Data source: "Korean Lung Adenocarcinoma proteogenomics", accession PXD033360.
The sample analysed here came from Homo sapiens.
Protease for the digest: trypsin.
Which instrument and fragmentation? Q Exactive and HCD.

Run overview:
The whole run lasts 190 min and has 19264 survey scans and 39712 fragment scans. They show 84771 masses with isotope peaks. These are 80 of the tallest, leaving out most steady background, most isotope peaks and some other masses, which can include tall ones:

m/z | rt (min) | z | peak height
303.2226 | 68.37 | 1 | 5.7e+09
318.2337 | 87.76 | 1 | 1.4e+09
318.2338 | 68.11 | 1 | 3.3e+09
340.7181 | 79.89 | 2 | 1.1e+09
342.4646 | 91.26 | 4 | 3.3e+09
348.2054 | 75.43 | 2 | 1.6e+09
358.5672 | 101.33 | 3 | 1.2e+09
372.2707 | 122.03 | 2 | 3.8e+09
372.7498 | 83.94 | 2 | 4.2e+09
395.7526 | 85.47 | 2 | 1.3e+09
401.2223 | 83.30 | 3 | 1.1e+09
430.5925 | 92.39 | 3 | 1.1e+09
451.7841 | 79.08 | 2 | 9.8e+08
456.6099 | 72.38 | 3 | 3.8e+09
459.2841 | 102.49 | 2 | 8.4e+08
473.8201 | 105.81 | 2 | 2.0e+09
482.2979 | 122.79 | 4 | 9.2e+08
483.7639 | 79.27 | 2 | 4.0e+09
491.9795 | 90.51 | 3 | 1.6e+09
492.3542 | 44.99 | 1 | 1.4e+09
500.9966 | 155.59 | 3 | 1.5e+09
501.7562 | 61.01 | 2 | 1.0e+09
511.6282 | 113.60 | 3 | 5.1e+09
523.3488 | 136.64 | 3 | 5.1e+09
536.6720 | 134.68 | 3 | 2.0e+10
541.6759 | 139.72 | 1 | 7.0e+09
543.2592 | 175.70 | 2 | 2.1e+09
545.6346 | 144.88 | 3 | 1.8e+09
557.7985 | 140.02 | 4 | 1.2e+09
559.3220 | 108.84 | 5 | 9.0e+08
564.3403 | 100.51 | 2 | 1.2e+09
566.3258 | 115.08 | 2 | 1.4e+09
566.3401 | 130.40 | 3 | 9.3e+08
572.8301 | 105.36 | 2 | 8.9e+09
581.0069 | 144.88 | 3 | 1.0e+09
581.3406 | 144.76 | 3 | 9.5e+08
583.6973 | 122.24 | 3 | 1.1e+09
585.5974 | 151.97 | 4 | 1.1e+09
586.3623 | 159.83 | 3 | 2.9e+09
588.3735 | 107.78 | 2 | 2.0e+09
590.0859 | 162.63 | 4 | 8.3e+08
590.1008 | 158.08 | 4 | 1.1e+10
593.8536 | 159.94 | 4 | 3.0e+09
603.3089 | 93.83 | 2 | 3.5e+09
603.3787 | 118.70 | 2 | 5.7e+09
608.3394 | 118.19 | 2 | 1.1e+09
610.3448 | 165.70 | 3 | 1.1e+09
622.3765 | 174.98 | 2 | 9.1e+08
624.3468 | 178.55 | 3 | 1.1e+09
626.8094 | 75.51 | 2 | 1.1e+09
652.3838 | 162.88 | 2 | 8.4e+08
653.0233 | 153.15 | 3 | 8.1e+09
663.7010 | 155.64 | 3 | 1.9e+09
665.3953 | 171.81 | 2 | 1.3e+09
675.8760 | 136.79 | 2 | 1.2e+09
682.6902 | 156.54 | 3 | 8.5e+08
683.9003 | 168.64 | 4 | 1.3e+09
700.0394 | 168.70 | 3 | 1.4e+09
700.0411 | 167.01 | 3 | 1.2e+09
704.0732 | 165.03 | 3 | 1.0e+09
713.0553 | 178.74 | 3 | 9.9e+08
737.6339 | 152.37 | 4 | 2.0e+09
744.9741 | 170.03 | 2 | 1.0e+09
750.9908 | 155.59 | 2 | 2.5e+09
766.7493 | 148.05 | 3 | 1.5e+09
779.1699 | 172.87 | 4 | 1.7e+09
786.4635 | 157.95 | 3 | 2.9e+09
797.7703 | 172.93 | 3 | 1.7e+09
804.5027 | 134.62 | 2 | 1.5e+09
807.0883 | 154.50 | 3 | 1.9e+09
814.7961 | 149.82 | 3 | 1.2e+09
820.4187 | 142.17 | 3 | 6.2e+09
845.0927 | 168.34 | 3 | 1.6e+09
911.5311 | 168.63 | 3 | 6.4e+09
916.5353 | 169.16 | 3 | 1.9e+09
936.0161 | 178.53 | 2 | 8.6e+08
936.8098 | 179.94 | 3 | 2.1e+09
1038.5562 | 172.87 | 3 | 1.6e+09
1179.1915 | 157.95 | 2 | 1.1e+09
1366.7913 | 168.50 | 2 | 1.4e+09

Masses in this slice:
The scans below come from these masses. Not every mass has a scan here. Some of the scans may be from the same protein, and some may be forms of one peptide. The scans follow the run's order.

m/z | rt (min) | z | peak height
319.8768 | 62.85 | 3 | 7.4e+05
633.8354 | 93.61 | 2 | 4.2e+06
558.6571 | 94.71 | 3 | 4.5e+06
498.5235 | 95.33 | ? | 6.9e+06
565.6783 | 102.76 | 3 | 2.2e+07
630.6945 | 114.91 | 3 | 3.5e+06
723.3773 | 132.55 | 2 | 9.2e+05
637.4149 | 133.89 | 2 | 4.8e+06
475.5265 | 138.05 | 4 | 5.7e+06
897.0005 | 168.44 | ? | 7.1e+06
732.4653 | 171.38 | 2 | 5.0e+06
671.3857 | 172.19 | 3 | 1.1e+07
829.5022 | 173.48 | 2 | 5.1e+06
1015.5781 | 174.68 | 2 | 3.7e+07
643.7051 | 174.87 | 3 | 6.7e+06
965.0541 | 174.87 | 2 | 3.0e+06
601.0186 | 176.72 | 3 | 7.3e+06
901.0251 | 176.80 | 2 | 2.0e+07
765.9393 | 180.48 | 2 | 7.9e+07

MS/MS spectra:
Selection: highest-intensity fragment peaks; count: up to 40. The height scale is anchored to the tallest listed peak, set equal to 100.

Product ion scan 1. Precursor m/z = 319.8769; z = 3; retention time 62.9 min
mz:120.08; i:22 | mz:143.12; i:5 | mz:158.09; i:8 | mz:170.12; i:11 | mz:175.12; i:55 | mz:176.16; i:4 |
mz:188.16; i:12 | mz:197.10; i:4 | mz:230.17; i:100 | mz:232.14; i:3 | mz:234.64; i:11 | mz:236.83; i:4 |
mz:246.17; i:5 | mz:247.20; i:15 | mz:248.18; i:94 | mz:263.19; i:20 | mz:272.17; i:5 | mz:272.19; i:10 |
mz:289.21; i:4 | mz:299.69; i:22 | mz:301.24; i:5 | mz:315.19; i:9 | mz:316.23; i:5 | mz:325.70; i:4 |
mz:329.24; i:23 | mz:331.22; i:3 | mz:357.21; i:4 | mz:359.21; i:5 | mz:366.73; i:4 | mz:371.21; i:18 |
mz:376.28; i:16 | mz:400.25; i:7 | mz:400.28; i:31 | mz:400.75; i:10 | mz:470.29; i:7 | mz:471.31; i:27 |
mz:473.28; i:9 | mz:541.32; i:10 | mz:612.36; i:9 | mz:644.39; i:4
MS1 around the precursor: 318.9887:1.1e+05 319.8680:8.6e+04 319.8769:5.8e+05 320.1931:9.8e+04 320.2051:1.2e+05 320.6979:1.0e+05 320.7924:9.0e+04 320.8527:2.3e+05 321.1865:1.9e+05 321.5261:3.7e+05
Candidates: {"[TMT6plex]-VAAVGRR": "secure, 99%"}
Source protein: Long-chain fatty acid transport protein 2 (SLC27A2, O14975)
Annotation: 158.09 = y1-NH3 | 175.12 = y1 | 230.17 = tag ion | 301.24 = a1 | 315.19 = y6++ | 329.24 = b1 | 331.22 = y2 | 371.21 = y3-NH3 | 400.28 = b2 | 470.29 = y4-NH3 | 471.31 = b3 | 541.32 = y5-NH3 | 612.36 = y6-NH3

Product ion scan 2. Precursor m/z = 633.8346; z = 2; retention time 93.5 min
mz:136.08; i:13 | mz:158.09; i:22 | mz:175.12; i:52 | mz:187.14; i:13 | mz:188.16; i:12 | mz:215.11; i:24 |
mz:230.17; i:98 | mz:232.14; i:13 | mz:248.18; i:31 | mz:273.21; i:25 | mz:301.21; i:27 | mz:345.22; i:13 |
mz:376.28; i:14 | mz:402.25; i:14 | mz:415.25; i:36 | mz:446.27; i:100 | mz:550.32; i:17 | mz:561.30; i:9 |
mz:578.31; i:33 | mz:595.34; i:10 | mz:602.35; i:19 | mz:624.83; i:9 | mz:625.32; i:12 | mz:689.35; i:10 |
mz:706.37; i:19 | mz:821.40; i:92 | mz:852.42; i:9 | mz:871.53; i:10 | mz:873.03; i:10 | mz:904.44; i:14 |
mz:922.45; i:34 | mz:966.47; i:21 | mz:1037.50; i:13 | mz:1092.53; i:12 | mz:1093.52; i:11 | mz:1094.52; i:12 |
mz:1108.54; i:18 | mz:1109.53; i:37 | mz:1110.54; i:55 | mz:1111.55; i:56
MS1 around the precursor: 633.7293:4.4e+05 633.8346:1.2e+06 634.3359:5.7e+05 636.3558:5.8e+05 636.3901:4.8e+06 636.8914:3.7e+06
Candidates: {"[TMT6plex]-ANYQDTIGR": "secure, 99%"}
Source protein: Vimentin (VIM, P08670)
Annotation: 136.08 = Y immonium | 158.09 = y1-NH3 | 175.12 = y1 | 215.11 = y2-NH3 | 230.17 = tag ion | 232.14 = y2 | 273.21 = a1 | 301.21 = b1 | 345.22 = y3 | 415.25 = b2 | 446.27 = y4 | 550.32 = a3 | 561.30 = y5 | 578.31 = b3 | 624.83 = p-H2O++ | 625.32 = p-NH3++ | 689.35 = y6 | 706.37 = b4 | 821.40 = b5 | 852.42 = y7 | 904.44 = b6-H2O | 922.45 = b6 | 966.47 = y8

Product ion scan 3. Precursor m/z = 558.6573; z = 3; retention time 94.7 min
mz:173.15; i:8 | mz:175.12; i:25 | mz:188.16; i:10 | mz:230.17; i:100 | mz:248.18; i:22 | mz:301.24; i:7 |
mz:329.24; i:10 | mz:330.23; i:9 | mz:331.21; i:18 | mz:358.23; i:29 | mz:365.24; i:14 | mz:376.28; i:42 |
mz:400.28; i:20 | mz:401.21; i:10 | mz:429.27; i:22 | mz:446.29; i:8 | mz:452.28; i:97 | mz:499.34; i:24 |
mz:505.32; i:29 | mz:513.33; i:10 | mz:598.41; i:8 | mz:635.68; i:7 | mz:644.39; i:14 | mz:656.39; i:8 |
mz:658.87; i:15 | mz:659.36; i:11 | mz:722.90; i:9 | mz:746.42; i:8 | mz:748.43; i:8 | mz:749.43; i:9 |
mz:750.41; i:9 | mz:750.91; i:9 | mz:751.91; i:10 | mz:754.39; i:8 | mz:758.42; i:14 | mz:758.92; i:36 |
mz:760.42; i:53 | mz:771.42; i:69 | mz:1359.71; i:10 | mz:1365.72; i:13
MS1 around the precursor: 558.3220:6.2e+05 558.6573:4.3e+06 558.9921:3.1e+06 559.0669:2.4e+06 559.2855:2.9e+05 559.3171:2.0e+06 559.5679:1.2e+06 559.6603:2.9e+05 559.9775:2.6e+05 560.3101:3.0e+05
Candidates: {"[TMT6plex]-QAQVDLEREK[TMT6plex]": "secure, 99%"}
Source protein: Huntingtin-interacting protein 1 (HIP1, O00291)
Annotation: 230.17 = tag ion | 330.23 = a1 | 331.21 = y3++ | 358.23 = b1 | 376.28 = y1 | 429.27 = b2 | 452.28 = y5++ | 505.32 = y2 | 644.39 = y3-NH3 | 656.39 = b4 | 658.87 = y9++ | 754.39 = b5-NH3 | 771.42 = b5

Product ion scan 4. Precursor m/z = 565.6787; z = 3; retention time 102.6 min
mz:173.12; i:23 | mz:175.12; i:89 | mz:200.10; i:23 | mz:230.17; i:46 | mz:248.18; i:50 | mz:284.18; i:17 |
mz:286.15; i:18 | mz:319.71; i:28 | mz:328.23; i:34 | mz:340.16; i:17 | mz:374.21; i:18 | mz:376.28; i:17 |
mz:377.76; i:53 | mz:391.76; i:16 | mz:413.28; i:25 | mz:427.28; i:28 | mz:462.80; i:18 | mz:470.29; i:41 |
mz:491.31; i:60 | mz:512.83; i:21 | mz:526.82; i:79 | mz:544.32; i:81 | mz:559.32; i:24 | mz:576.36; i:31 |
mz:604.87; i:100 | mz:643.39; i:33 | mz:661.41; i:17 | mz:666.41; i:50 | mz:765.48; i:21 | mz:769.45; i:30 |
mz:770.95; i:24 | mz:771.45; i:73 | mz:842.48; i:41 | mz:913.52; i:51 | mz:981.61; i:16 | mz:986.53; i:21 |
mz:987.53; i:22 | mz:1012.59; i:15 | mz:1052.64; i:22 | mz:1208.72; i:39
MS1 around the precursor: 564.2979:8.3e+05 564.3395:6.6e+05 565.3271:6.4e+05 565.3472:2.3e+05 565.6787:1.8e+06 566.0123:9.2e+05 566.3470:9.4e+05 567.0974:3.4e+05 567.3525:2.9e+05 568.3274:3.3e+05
Candidates: {"[TMT6plex]-TRPVVAAGAVGLAQR": "secure, 99%"}
Source protein: Medium-chain specific acyl-CoA dehydrogenase, mitochondrial (ACADM, P11310)
Annotation: 175.12 = y1 | 200.10 = int. AQ | 230.17 = tag ion | 284.18 = b3-NH3++ | 286.15 = y2-NH3 | 374.21 = y3 | 391.76 = b5++ | 427.28 = b6++ | 462.80 = b7++ | 470.29 = b2-NH3 | 491.31 = b8++ | 526.82 = b9++ | 544.32 = y5 | 576.36 = b10++ | 604.87 = b11++ | 643.39 = y6 | 661.41 = b12++ | 666.41 = b4-NH3 | 765.48 = b5-NH3 | 771.45 = y8 | 842.48 = y9 | 913.52 = y10 | 981.61 = b8 | 1012.59 = y11 | 1052.64 = b9

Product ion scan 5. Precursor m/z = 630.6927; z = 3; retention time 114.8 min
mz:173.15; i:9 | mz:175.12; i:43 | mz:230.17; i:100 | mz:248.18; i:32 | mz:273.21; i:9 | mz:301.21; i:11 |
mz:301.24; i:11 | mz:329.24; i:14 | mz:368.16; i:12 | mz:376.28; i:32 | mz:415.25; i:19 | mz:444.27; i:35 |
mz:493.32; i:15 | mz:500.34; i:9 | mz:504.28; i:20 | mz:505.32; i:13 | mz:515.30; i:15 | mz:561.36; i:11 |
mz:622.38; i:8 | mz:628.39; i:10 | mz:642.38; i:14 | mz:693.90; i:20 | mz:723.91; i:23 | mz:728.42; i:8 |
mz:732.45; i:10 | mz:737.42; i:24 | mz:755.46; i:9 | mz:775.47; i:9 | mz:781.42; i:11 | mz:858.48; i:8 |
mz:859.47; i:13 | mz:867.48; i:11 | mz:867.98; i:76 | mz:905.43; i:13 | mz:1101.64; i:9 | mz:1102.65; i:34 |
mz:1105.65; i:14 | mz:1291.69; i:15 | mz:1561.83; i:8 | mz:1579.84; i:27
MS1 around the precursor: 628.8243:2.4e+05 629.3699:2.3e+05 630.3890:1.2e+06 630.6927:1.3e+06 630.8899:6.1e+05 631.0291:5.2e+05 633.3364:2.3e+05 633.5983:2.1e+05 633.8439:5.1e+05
Candidates: {"[TMT6plex]-VDALK[TMT6plex]GTNESLER": "secure, 99%"}
Source protein: Vimentin (VIM, P08670)
Annotation: 175.12 = y1 | 230.17 = tag ion | 301.24 = a1 | 329.24 = b1 | 444.27 = b2 | 493.32 = b5++ | 504.28 = y4 | 515.30 = b3 | 628.39 = b4 | 693.90 = b9++ | 723.91 = y11++ | 728.42 = b10-H2O++ | 737.42 = b10++ | 781.42 = y12++ | 858.48 = b12++ | 905.43 = y8 | 1561.83 = y12

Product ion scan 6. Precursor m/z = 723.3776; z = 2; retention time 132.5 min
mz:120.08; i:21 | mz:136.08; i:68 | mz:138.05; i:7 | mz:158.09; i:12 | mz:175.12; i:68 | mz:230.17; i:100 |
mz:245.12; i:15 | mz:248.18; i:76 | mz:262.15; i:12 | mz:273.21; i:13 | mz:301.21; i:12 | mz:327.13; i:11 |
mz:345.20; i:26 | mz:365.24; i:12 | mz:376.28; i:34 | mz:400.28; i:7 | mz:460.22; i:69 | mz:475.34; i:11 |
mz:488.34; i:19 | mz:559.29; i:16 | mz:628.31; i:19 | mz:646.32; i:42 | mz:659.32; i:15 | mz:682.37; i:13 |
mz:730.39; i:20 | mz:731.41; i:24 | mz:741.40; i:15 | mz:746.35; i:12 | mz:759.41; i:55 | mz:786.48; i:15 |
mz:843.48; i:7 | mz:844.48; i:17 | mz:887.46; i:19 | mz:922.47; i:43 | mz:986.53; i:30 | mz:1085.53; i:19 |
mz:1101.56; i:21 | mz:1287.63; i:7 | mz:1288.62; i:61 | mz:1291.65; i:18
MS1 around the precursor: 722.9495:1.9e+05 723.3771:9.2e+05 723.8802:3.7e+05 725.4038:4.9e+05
Candidates: {"[TMT6plex]-DDVSIYYVSR": "secure, 99%"}
Source protein: Long-chain fatty acid transport protein 2 (SLC27A2, O14975)
Annotation: 136.08 = Y immonium | 158.09 = y1-NH3 | 175.12 = y1 | 230.17 = tag ion | 245.12 = y2-NH3 | 262.15 = y2 | 327.13 = int. YY | 345.20 = b1 | 460.22 = b2 | 559.29 = b3 | 628.31 = b4-H2O | 646.32 = b4 | 741.40 = b5-H2O | 759.41 = b5 | 887.46 = y7 | 922.47 = b6 | 986.53 = y8 | 1085.53 = b7 | 1101.56 = y9

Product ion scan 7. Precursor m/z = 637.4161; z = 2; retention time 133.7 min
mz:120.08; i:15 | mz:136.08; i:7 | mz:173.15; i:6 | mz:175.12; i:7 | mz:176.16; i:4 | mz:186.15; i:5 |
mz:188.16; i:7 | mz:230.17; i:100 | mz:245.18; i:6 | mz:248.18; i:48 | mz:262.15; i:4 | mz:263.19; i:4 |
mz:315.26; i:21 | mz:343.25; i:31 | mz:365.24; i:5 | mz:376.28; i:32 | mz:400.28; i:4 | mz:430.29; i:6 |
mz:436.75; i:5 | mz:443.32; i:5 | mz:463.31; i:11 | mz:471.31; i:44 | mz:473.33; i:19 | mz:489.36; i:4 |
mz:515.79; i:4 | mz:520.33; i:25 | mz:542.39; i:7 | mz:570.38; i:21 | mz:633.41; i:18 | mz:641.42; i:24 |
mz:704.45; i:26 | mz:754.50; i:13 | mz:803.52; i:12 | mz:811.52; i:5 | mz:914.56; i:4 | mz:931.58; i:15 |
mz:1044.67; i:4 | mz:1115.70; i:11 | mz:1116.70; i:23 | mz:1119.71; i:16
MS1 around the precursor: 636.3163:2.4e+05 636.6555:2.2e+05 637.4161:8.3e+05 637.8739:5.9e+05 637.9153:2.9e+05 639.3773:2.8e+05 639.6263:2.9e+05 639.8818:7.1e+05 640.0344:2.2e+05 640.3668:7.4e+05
Candidates: {"[TMT6plex]-LQVALGSK[TMT6plex]": "secure, 99%"}
Source protein: Toll-like receptor 3 (TLR3, O15455)
Annotation: 230.17 = tag ion | 315.26 = a1 | 343.25 = b1 | 376.28 = y1 | 443.32 = a2 | 463.31 = y2 | 471.31 = b2 | 520.33 = y3 | 542.39 = a3 | 570.38 = b3 | 633.41 = y4 | 641.42 = b4 | 704.45 = y5 | 754.50 = b5 | 803.52 = y6 | 811.52 = b6 | 931.58 = y7

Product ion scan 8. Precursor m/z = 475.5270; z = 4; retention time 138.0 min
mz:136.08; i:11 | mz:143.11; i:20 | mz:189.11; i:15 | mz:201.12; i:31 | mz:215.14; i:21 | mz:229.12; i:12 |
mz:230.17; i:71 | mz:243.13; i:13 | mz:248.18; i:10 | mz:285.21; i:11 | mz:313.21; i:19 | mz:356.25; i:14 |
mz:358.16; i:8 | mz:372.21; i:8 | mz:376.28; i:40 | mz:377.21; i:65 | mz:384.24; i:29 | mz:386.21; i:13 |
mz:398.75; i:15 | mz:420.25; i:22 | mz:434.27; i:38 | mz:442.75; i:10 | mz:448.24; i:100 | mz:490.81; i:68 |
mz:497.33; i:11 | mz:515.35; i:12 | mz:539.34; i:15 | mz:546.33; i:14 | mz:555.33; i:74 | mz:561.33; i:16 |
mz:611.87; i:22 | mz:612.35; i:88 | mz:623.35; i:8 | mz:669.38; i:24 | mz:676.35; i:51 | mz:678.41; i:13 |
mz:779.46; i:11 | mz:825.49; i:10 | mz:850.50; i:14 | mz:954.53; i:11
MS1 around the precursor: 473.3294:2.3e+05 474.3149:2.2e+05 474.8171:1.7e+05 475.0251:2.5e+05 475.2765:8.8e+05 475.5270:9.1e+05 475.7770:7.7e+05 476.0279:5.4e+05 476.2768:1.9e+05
Candidates: {"[TMT6plex]-M[Oxidation]ALDIEIATYRK[TMT6plex] via the M+1 peak": "secure, 99%"}
Source protein: Vimentin (VIM, P08670) (or a close relative)
Annotation: 136.08 = Y immonium | 201.12 = int. LD-CO | 215.14 = int. IE-CO | 229.12 = int. LD | 230.17 = tag ion | 243.13 = int. IE | 358.16 = int. DIE | 376.28 = y1 | 377.21 = b1 | 384.24 = b2-CH4SO | 398.75 = y4++ | 420.25 = a2 | 434.27 = y5++ | 448.24 = b2 | 490.81 = y6++ | 497.33 = b3-CH4SO | 515.35 = y2-NH3 | 546.33 = y7-H2O++ | 555.33 = y7++ | 561.33 = b3 | 611.87 = y8++ | 612.35 = b4-CH4SO | 669.38 = y9++ | 676.35 = b4 | 678.41 = y3-NH3 | 779.46 = y4-NH3 | 850.50 = y5-NH3

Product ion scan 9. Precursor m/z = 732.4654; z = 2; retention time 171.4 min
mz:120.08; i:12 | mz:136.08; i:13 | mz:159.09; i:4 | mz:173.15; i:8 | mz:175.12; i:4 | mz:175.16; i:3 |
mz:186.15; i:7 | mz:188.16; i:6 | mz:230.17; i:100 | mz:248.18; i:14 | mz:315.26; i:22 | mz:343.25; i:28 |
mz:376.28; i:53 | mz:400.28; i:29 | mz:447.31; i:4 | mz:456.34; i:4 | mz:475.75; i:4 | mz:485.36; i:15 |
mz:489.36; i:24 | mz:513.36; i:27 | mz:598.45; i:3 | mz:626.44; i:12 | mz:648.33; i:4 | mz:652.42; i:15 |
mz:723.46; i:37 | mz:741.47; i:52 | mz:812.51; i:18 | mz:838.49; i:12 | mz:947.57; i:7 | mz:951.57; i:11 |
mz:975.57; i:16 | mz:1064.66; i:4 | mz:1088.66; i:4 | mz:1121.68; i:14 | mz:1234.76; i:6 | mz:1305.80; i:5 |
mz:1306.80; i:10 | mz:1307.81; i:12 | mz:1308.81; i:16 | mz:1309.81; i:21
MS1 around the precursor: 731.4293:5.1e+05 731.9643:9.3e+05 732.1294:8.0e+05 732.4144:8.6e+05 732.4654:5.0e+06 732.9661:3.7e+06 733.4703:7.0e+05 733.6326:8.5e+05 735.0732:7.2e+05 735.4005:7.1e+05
Candidates: {"[TMT6plex]-LGLLDAYLK[TMT6plex]": "secure, 99%"}
Source protein: Elongation factor 1-gamma (EEF1G, P26641)
Annotation: 136.08 = Y immonium | 230.17 = tag ion | 315.26 = a1 | 343.25 = b1 | 376.28 = y1 | 400.28 = b2 | 485.36 = a3 | 489.36 = y2 | 513.36 = b3 | 598.45 = a4 | 626.44 = b4 | 652.42 = y3 | 723.46 = y4 | 741.47 = b5 | 812.51 = b6 | 838.49 = y5 | 947.57 = a7 | 951.57 = y6 | 975.57 = b7 | 1064.66 = y7 | 1088.66 = b8 | 1121.68 = y8

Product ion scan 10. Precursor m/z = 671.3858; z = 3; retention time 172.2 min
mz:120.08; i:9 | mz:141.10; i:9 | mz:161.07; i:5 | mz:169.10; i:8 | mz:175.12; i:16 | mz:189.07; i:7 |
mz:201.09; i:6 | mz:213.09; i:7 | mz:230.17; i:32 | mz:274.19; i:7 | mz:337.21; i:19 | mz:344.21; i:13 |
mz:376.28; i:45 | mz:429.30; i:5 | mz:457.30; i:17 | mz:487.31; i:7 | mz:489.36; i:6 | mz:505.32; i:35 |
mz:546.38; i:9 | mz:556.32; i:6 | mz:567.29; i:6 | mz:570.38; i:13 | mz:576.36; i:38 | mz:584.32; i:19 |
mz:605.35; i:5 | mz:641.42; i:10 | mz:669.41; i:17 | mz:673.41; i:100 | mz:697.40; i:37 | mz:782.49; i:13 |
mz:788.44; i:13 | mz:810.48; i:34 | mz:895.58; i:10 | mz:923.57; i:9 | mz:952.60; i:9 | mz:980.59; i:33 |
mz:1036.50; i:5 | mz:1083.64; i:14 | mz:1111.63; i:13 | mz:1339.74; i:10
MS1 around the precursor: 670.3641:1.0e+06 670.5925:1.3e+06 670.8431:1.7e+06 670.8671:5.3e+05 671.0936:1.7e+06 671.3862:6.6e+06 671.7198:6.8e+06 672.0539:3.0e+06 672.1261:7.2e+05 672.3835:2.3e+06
Candidates: {"NRELAILLGMLDPAEK[TMT6plex]": "secure, 99%"}
Source protein: Peroxiredoxin-6 (PRDX6, P30041)
Annotation: 141.10 = int. PA-CO | 161.07 = int. GM-CO | 169.10 = int. PA | 189.07 = int. GM | 201.09 = int. AE | 213.09 = int. DP | 230.17 = tag ion | 337.21 = y4++ | 376.28 = y1 | 487.31 = y2-H2O | 505.32 = y2 | 556.32 = b10++ | 567.29 = b5-NH3 | 576.36 = y3 | 584.32 = b5 | 669.41 = a6 | 673.41 = y4 | 697.40 = b6 | 782.49 = a7 | 788.44 = y5 | 810.48 = b7 | 895.58 = a8 | 923.57 = b8 | 952.60 = a9 | 980.59 = b9 | 1083.64 = a10 | 1111.63 = b10 | 1339.74 = b12

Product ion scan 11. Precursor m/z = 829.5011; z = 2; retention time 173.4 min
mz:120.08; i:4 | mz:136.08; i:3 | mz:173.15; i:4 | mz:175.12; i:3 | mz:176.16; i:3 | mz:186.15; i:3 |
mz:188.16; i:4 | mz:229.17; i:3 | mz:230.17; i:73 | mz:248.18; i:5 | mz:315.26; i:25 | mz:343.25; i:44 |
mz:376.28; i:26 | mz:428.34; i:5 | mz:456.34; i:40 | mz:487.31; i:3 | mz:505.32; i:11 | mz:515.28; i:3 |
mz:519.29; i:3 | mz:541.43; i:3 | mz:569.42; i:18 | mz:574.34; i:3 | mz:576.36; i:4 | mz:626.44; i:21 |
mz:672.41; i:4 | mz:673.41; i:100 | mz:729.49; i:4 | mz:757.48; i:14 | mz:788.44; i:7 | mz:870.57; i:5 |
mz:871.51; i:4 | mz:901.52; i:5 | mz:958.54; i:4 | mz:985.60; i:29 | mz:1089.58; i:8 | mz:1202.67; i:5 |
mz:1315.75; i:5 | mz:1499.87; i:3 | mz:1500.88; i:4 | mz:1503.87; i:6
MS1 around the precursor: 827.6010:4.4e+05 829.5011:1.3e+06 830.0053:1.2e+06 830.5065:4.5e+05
Relative to scan 10, this peptide measures about 354.15 Da lighter. The peaks in common include scan 10's y1, y2, y3, y4 and y5. Shifted by that mass: scan 10's b6 to 343.25 (b1 here), b7 to 456.34 (b2 here), b8 to 569.42 (b3 here), b9 to 626.44 (b4 here), b10 to 757.48 (b5 here).
Candidates: {"[TMT6plex]-ILLGMLDPAEK[TMT6plex]": "secure, 99%"}
Source protein: Peroxiredoxin-6 (PRDX6, P30041)
Annotation: 230.17 = tag ion | 315.26 = a1 | 343.25 = b1 | 376.28 = y1 | 428.34 = a2 | 456.34 = b2 | 487.31 = y2-H2O | 505.32 = y2 | 541.43 = a3 | 569.42 = b3 | 576.36 = y3 | 626.44 = b4 | 673.41 = y4 | 729.49 = a5 | 757.48 = b5 | 788.44 = y5 | 870.57 = b6 | 901.52 = y6 | 985.60 = b7 | 1089.58 = y8 | 1202.67 = y9 | 1315.75 = y10

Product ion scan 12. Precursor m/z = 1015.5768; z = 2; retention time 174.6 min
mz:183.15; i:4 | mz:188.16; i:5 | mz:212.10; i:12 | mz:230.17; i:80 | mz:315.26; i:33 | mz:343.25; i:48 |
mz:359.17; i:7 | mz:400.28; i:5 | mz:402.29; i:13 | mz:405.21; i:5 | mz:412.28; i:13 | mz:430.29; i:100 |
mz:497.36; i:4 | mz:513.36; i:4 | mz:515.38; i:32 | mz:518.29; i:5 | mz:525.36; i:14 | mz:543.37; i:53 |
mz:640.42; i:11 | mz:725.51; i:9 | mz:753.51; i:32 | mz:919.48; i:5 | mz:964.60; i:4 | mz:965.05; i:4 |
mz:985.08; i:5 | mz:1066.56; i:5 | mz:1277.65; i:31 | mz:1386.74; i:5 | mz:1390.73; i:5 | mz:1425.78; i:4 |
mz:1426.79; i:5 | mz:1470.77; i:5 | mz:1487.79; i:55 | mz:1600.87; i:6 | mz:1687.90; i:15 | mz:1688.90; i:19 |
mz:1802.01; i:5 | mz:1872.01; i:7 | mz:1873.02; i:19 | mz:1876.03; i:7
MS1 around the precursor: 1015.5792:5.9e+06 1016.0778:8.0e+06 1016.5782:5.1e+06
Candidates: {"[TMT6plex]-ISLPLPNFSSLNLRET": "secure, 99%"}
Source protein: Vimentin (VIM, P08670)
Annotation: 212.10 = int. PN | 230.17 = tag ion | 315.26 = a1 | 343.25 = b1 | 359.17 = int. PNF | 402.29 = a2 | 405.21 = y3 | 412.28 = b2-H2O | 430.29 = b2 | 515.38 = a3 | 518.29 = y4 | 525.36 = b3-H2O | 543.37 = b3 | 640.42 = b4 | 725.51 = a5 | 753.51 = b5 | 919.48 = y8 | 964.60 = b7 | 1066.56 = y9 | 1277.65 = y11 | 1390.73 = y12 | 1470.77 = y13-NH3 | 1487.79 = y13 | 1600.87 = y14 | 1687.90 = y15 | 1688.90 = y15 isotope

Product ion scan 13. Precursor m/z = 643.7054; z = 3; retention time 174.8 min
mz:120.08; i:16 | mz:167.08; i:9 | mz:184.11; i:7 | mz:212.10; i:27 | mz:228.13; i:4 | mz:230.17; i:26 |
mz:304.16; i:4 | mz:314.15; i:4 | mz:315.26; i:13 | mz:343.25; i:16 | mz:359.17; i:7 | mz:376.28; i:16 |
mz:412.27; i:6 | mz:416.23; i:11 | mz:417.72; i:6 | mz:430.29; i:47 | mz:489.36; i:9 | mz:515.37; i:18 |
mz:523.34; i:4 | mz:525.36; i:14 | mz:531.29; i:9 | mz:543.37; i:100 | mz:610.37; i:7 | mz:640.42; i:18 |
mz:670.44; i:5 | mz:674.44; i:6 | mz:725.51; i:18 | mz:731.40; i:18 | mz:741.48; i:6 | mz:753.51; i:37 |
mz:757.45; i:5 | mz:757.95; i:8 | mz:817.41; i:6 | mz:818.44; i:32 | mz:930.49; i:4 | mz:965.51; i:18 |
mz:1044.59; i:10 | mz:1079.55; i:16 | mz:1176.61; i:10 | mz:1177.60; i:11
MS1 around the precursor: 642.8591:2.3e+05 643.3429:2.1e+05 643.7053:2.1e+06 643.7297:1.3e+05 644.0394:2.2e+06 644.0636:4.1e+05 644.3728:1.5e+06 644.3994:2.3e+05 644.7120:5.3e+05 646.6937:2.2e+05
Relative to scan 12, the neutral mass is about 101.04 Da lighter. The peaks in common include that scan's b1, b2, b3, b4 and b5. Shifted by that mass: scan 12's y3 to 304.16 (y2 here), y8 to 818.44 (y7 here), y9 to 965.51 (y8 here), y11 to 1176.61 (y10 here).
Candidates: {"[TMT6plex]-ISLPLPNFSSLNLRE": "secure, 99%"}
Source protein: Vimentin (VIM, P08670)
Annotation: 120.08 = F immonium | 184.11 = int. PN-CO | 212.10 = int. PN | 228.13 = int. LN | 230.17 = tag ion | 304.16 = y2 | 315.26 = a1 | 343.25 = b1 | 359.17 = int. PNF | 412.27 = b2-H2O | 430.29 = b2 | 515.37 = a3 | 525.36 = b3-H2O | 531.29 = y4 | 543.37 = b3 | 640.42 = b4 | 725.51 = a5 | 731.40 = y6 | 753.51 = b5 | 818.44 = y7 | 965.51 = y8 | 1079.55 = y9 | 1176.61 = y10 | 1177.60 = y10 isotope

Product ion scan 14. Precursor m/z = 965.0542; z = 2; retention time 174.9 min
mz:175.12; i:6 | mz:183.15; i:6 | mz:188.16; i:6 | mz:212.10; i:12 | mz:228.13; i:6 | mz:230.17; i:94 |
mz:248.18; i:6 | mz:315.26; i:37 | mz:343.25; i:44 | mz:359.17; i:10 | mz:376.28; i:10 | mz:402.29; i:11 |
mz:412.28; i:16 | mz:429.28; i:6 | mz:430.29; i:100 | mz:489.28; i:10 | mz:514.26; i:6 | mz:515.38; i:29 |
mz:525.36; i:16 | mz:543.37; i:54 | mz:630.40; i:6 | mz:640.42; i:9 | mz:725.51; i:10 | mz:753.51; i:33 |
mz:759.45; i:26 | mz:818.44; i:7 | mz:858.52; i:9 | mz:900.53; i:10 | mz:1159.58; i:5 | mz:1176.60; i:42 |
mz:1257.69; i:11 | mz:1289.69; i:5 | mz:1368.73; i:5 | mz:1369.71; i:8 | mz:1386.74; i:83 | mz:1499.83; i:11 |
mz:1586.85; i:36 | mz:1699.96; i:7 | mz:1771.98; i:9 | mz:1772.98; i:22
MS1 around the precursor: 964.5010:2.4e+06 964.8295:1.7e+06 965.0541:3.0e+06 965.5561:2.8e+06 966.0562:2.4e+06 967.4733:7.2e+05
The same neutral mass as scan 13, in a different charge state and at about the same time. The peaks in common include scan 13's b1, b2, b3, b4, b5, y7 and y10.
Candidates: {"[TMT6plex]-ISLPLPNFSSLNLRE": "probable, 90%"}
Source protein: Vimentin (VIM, P08670)
Annotation: 212.10 = int. PN | 228.13 = int. LN | 230.17 = tag ion | 315.26 = a1 | 343.25 = b1 | 359.17 = int. PNF | 402.29 = a2 | 412.28 = b2-H2O | 430.29 = b2 | 514.26 = y4-NH3 | 515.38 = a3 | 525.36 = b3-H2O | 543.37 = b3 | 640.42 = b4 | 725.51 = a5 | 753.51 = b5 | 818.44 = y7 | 1159.58 = y10-NH3 | 1176.60 = y10 | 1289.69 = y11 | 1368.73 = y12-H2O | 1369.71 = y12-NH3 | 1386.74 = y12 | 1499.83 = y13 | 1586.85 = y14

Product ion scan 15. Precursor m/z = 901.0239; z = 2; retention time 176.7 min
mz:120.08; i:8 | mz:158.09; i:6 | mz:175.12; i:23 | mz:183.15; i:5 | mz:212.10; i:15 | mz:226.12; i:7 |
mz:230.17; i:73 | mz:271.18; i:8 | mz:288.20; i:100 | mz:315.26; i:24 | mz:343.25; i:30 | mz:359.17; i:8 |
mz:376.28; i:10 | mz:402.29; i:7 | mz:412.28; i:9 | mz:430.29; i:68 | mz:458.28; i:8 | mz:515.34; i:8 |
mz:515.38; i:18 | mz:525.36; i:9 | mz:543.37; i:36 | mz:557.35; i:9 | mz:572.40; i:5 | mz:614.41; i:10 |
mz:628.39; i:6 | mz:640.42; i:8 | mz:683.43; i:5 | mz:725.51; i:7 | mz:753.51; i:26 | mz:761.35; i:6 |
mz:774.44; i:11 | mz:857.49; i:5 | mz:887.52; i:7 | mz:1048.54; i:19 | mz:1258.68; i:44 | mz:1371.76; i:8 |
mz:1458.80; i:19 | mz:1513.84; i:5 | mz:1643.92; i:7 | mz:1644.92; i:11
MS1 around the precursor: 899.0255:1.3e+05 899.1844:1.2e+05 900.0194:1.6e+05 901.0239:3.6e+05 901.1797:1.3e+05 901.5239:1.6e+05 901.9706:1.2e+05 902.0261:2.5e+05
Relative to scan 14, this peptide measures about 128.06 Da lighter. Shared peaks include that scan's b1, b2, b3, b4 and b5. Moved by the same mass: that scan's y10 to 1048.54 (y9 here), y12 to 1258.68 (y11 here), y13 to 1371.76 (y12 here), y14 to 1458.80 (y13 here).
Candidates: {"[TMT6plex]-ISLPLPNFSSLN[Deamidated]LR": "probable, 95%"}
Source protein: Vimentin (VIM, P08670)
Annotation: 120.08 = F immonium | 158.09 = y1-NH3 | 175.12 = y1 | 212.10 = int. PN | 230.17 = tag ion | 271.18 = y2-NH3 | 288.20 = y2 | 315.26 = a1 | 343.25 = b1 | 359.17 = int. PNF | 402.29 = a2 | 412.28 = b2-H2O | 430.29 = b2 | 515.38 = a3 | 525.36 = b3-H2O | 543.37 = b3 | 640.42 = b4 | 725.51 = a5 | 753.51 = b5 | 1048.54 = y9 | 1258.68 = y11 | 1371.76 = y12 | 1458.80 = y13 | 1513.84 = b12

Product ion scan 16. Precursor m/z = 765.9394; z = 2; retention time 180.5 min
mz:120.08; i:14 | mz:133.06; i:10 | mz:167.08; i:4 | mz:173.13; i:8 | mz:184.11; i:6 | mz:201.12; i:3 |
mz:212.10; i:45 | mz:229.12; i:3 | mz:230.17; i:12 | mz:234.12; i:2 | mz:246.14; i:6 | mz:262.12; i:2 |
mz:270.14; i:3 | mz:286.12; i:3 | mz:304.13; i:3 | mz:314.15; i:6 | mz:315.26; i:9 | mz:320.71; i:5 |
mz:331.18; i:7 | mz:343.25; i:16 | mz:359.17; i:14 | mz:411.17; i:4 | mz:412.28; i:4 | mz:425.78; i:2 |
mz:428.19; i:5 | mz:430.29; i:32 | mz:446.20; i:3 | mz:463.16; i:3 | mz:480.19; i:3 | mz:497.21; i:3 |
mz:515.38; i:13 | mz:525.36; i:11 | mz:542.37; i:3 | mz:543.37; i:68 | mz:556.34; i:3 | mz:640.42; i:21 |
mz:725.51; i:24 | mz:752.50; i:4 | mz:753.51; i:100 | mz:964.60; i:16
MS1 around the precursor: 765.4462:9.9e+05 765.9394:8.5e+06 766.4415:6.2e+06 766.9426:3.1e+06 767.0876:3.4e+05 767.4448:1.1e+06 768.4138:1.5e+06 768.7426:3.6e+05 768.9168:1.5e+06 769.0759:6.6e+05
Relative to scan 14, the neutral mass is about 398.23 Da lighter. Shared peaks include that scan's b1, b2, b3, b4 and b5.
Candidates: {"[TMT6plex]-ISLPLPNFSSLN": "secure, 99%"}
Source protein: Vimentin (VIM, P08670)
Annotation: 120.08 = F immonium | 133.06 = y1 | 173.13 = int. SL-CO | 184.11 = int. PN-CO | 201.12 = int. SL | 212.10 = int. PN | 229.12 = y2-NH3 | 230.17 = tag ion | 234.12 = int. NF-CO | 246.14 = y2 | 262.12 = int. NF | 315.26 = a1 | 343.25 = b1 | 359.17 = int. PNF | 412.28 = b2-H2O | 430.29 = b2 | 446.20 = int. PNFS | 515.38 = a3 | 525.36 = b3-H2O | 543.37 = b3 | 640.42 = b4 | 725.51 = a5 | 753.51 = b5 | 964.60 = b7

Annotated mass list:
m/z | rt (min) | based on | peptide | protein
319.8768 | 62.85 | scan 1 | [TMT6plex]-VAAVGRR | SLC27A2
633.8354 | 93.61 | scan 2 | [TMT6plex]-ANYQDTIGR | VIM
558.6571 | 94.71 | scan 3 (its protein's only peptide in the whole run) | [TMT6plex]-QAQVDLEREK[TMT6plex] | HIP1 (rests on one peptide)
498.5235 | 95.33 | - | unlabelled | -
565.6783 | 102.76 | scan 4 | [TMT6plex]-TRPVVAAGAVGLAQR | ACADM
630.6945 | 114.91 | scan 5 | [TMT6plex]-VDALK[TMT6plex]GTNESLER | VIM
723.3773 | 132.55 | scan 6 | [TMT6plex]-DDVSIYYVSR | SLC27A2
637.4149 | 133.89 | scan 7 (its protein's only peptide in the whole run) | [TMT6plex]-LQVALGSK[TMT6plex] | TLR3 (rests on one peptide)
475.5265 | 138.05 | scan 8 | [TMT6plex]-M[Oxidation]ALDIEIATYRK[TMT6plex] via the M+1 peak | VIM (or a close relative)
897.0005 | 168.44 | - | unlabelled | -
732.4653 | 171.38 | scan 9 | [TMT6plex]-LGLLDAYLK[TMT6plex] | EEF1G
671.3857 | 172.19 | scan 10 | NRELAILLGMLDPAEK[TMT6plex] | PRDX6
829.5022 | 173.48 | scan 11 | [TMT6plex]-ILLGMLDPAEK[TMT6plex] | PRDX6
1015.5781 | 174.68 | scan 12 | [TMT6plex]-ISLPLPNFSSLNLRET | VIM
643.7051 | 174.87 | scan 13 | [TMT6plex]-ISLPLPNFSSLNLRE | VIM
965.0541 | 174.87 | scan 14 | [TMT6plex]-ISLPLPNFSSLNLRE | VIM
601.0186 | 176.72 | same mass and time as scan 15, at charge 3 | [TMT6plex]-ISLPLPNFSSLN[Deamidated]LR | VIM
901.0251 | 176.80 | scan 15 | [TMT6plex]-ISLPLPNFSSLN[Deamidated]LR | VIM
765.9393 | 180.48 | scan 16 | [TMT6plex]-ISLPLPNFSSLN | VIM

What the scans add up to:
- Scans 1 and 6: 2 peptides of Long-chain fatty acid transport protein 2 (SLC27A2, O14975). These scans cover residues 36-42 and 175-184 of its 620 residues.
- Scans 2, 5, 8, 12, 13, 14, 15 and 16: 7 peptides of Vimentin (VIM, P08670). These scans cover residues 330-342, 356-364, 391-402 and 411-426 of its 466 residues. 1 of the peptides could also come from a close relative.
- Scans 10 and 11: 2 peptides of Peroxiredoxin-6 (PRDX6, P30041). These scans cover residues 107-122 of its 224 residues.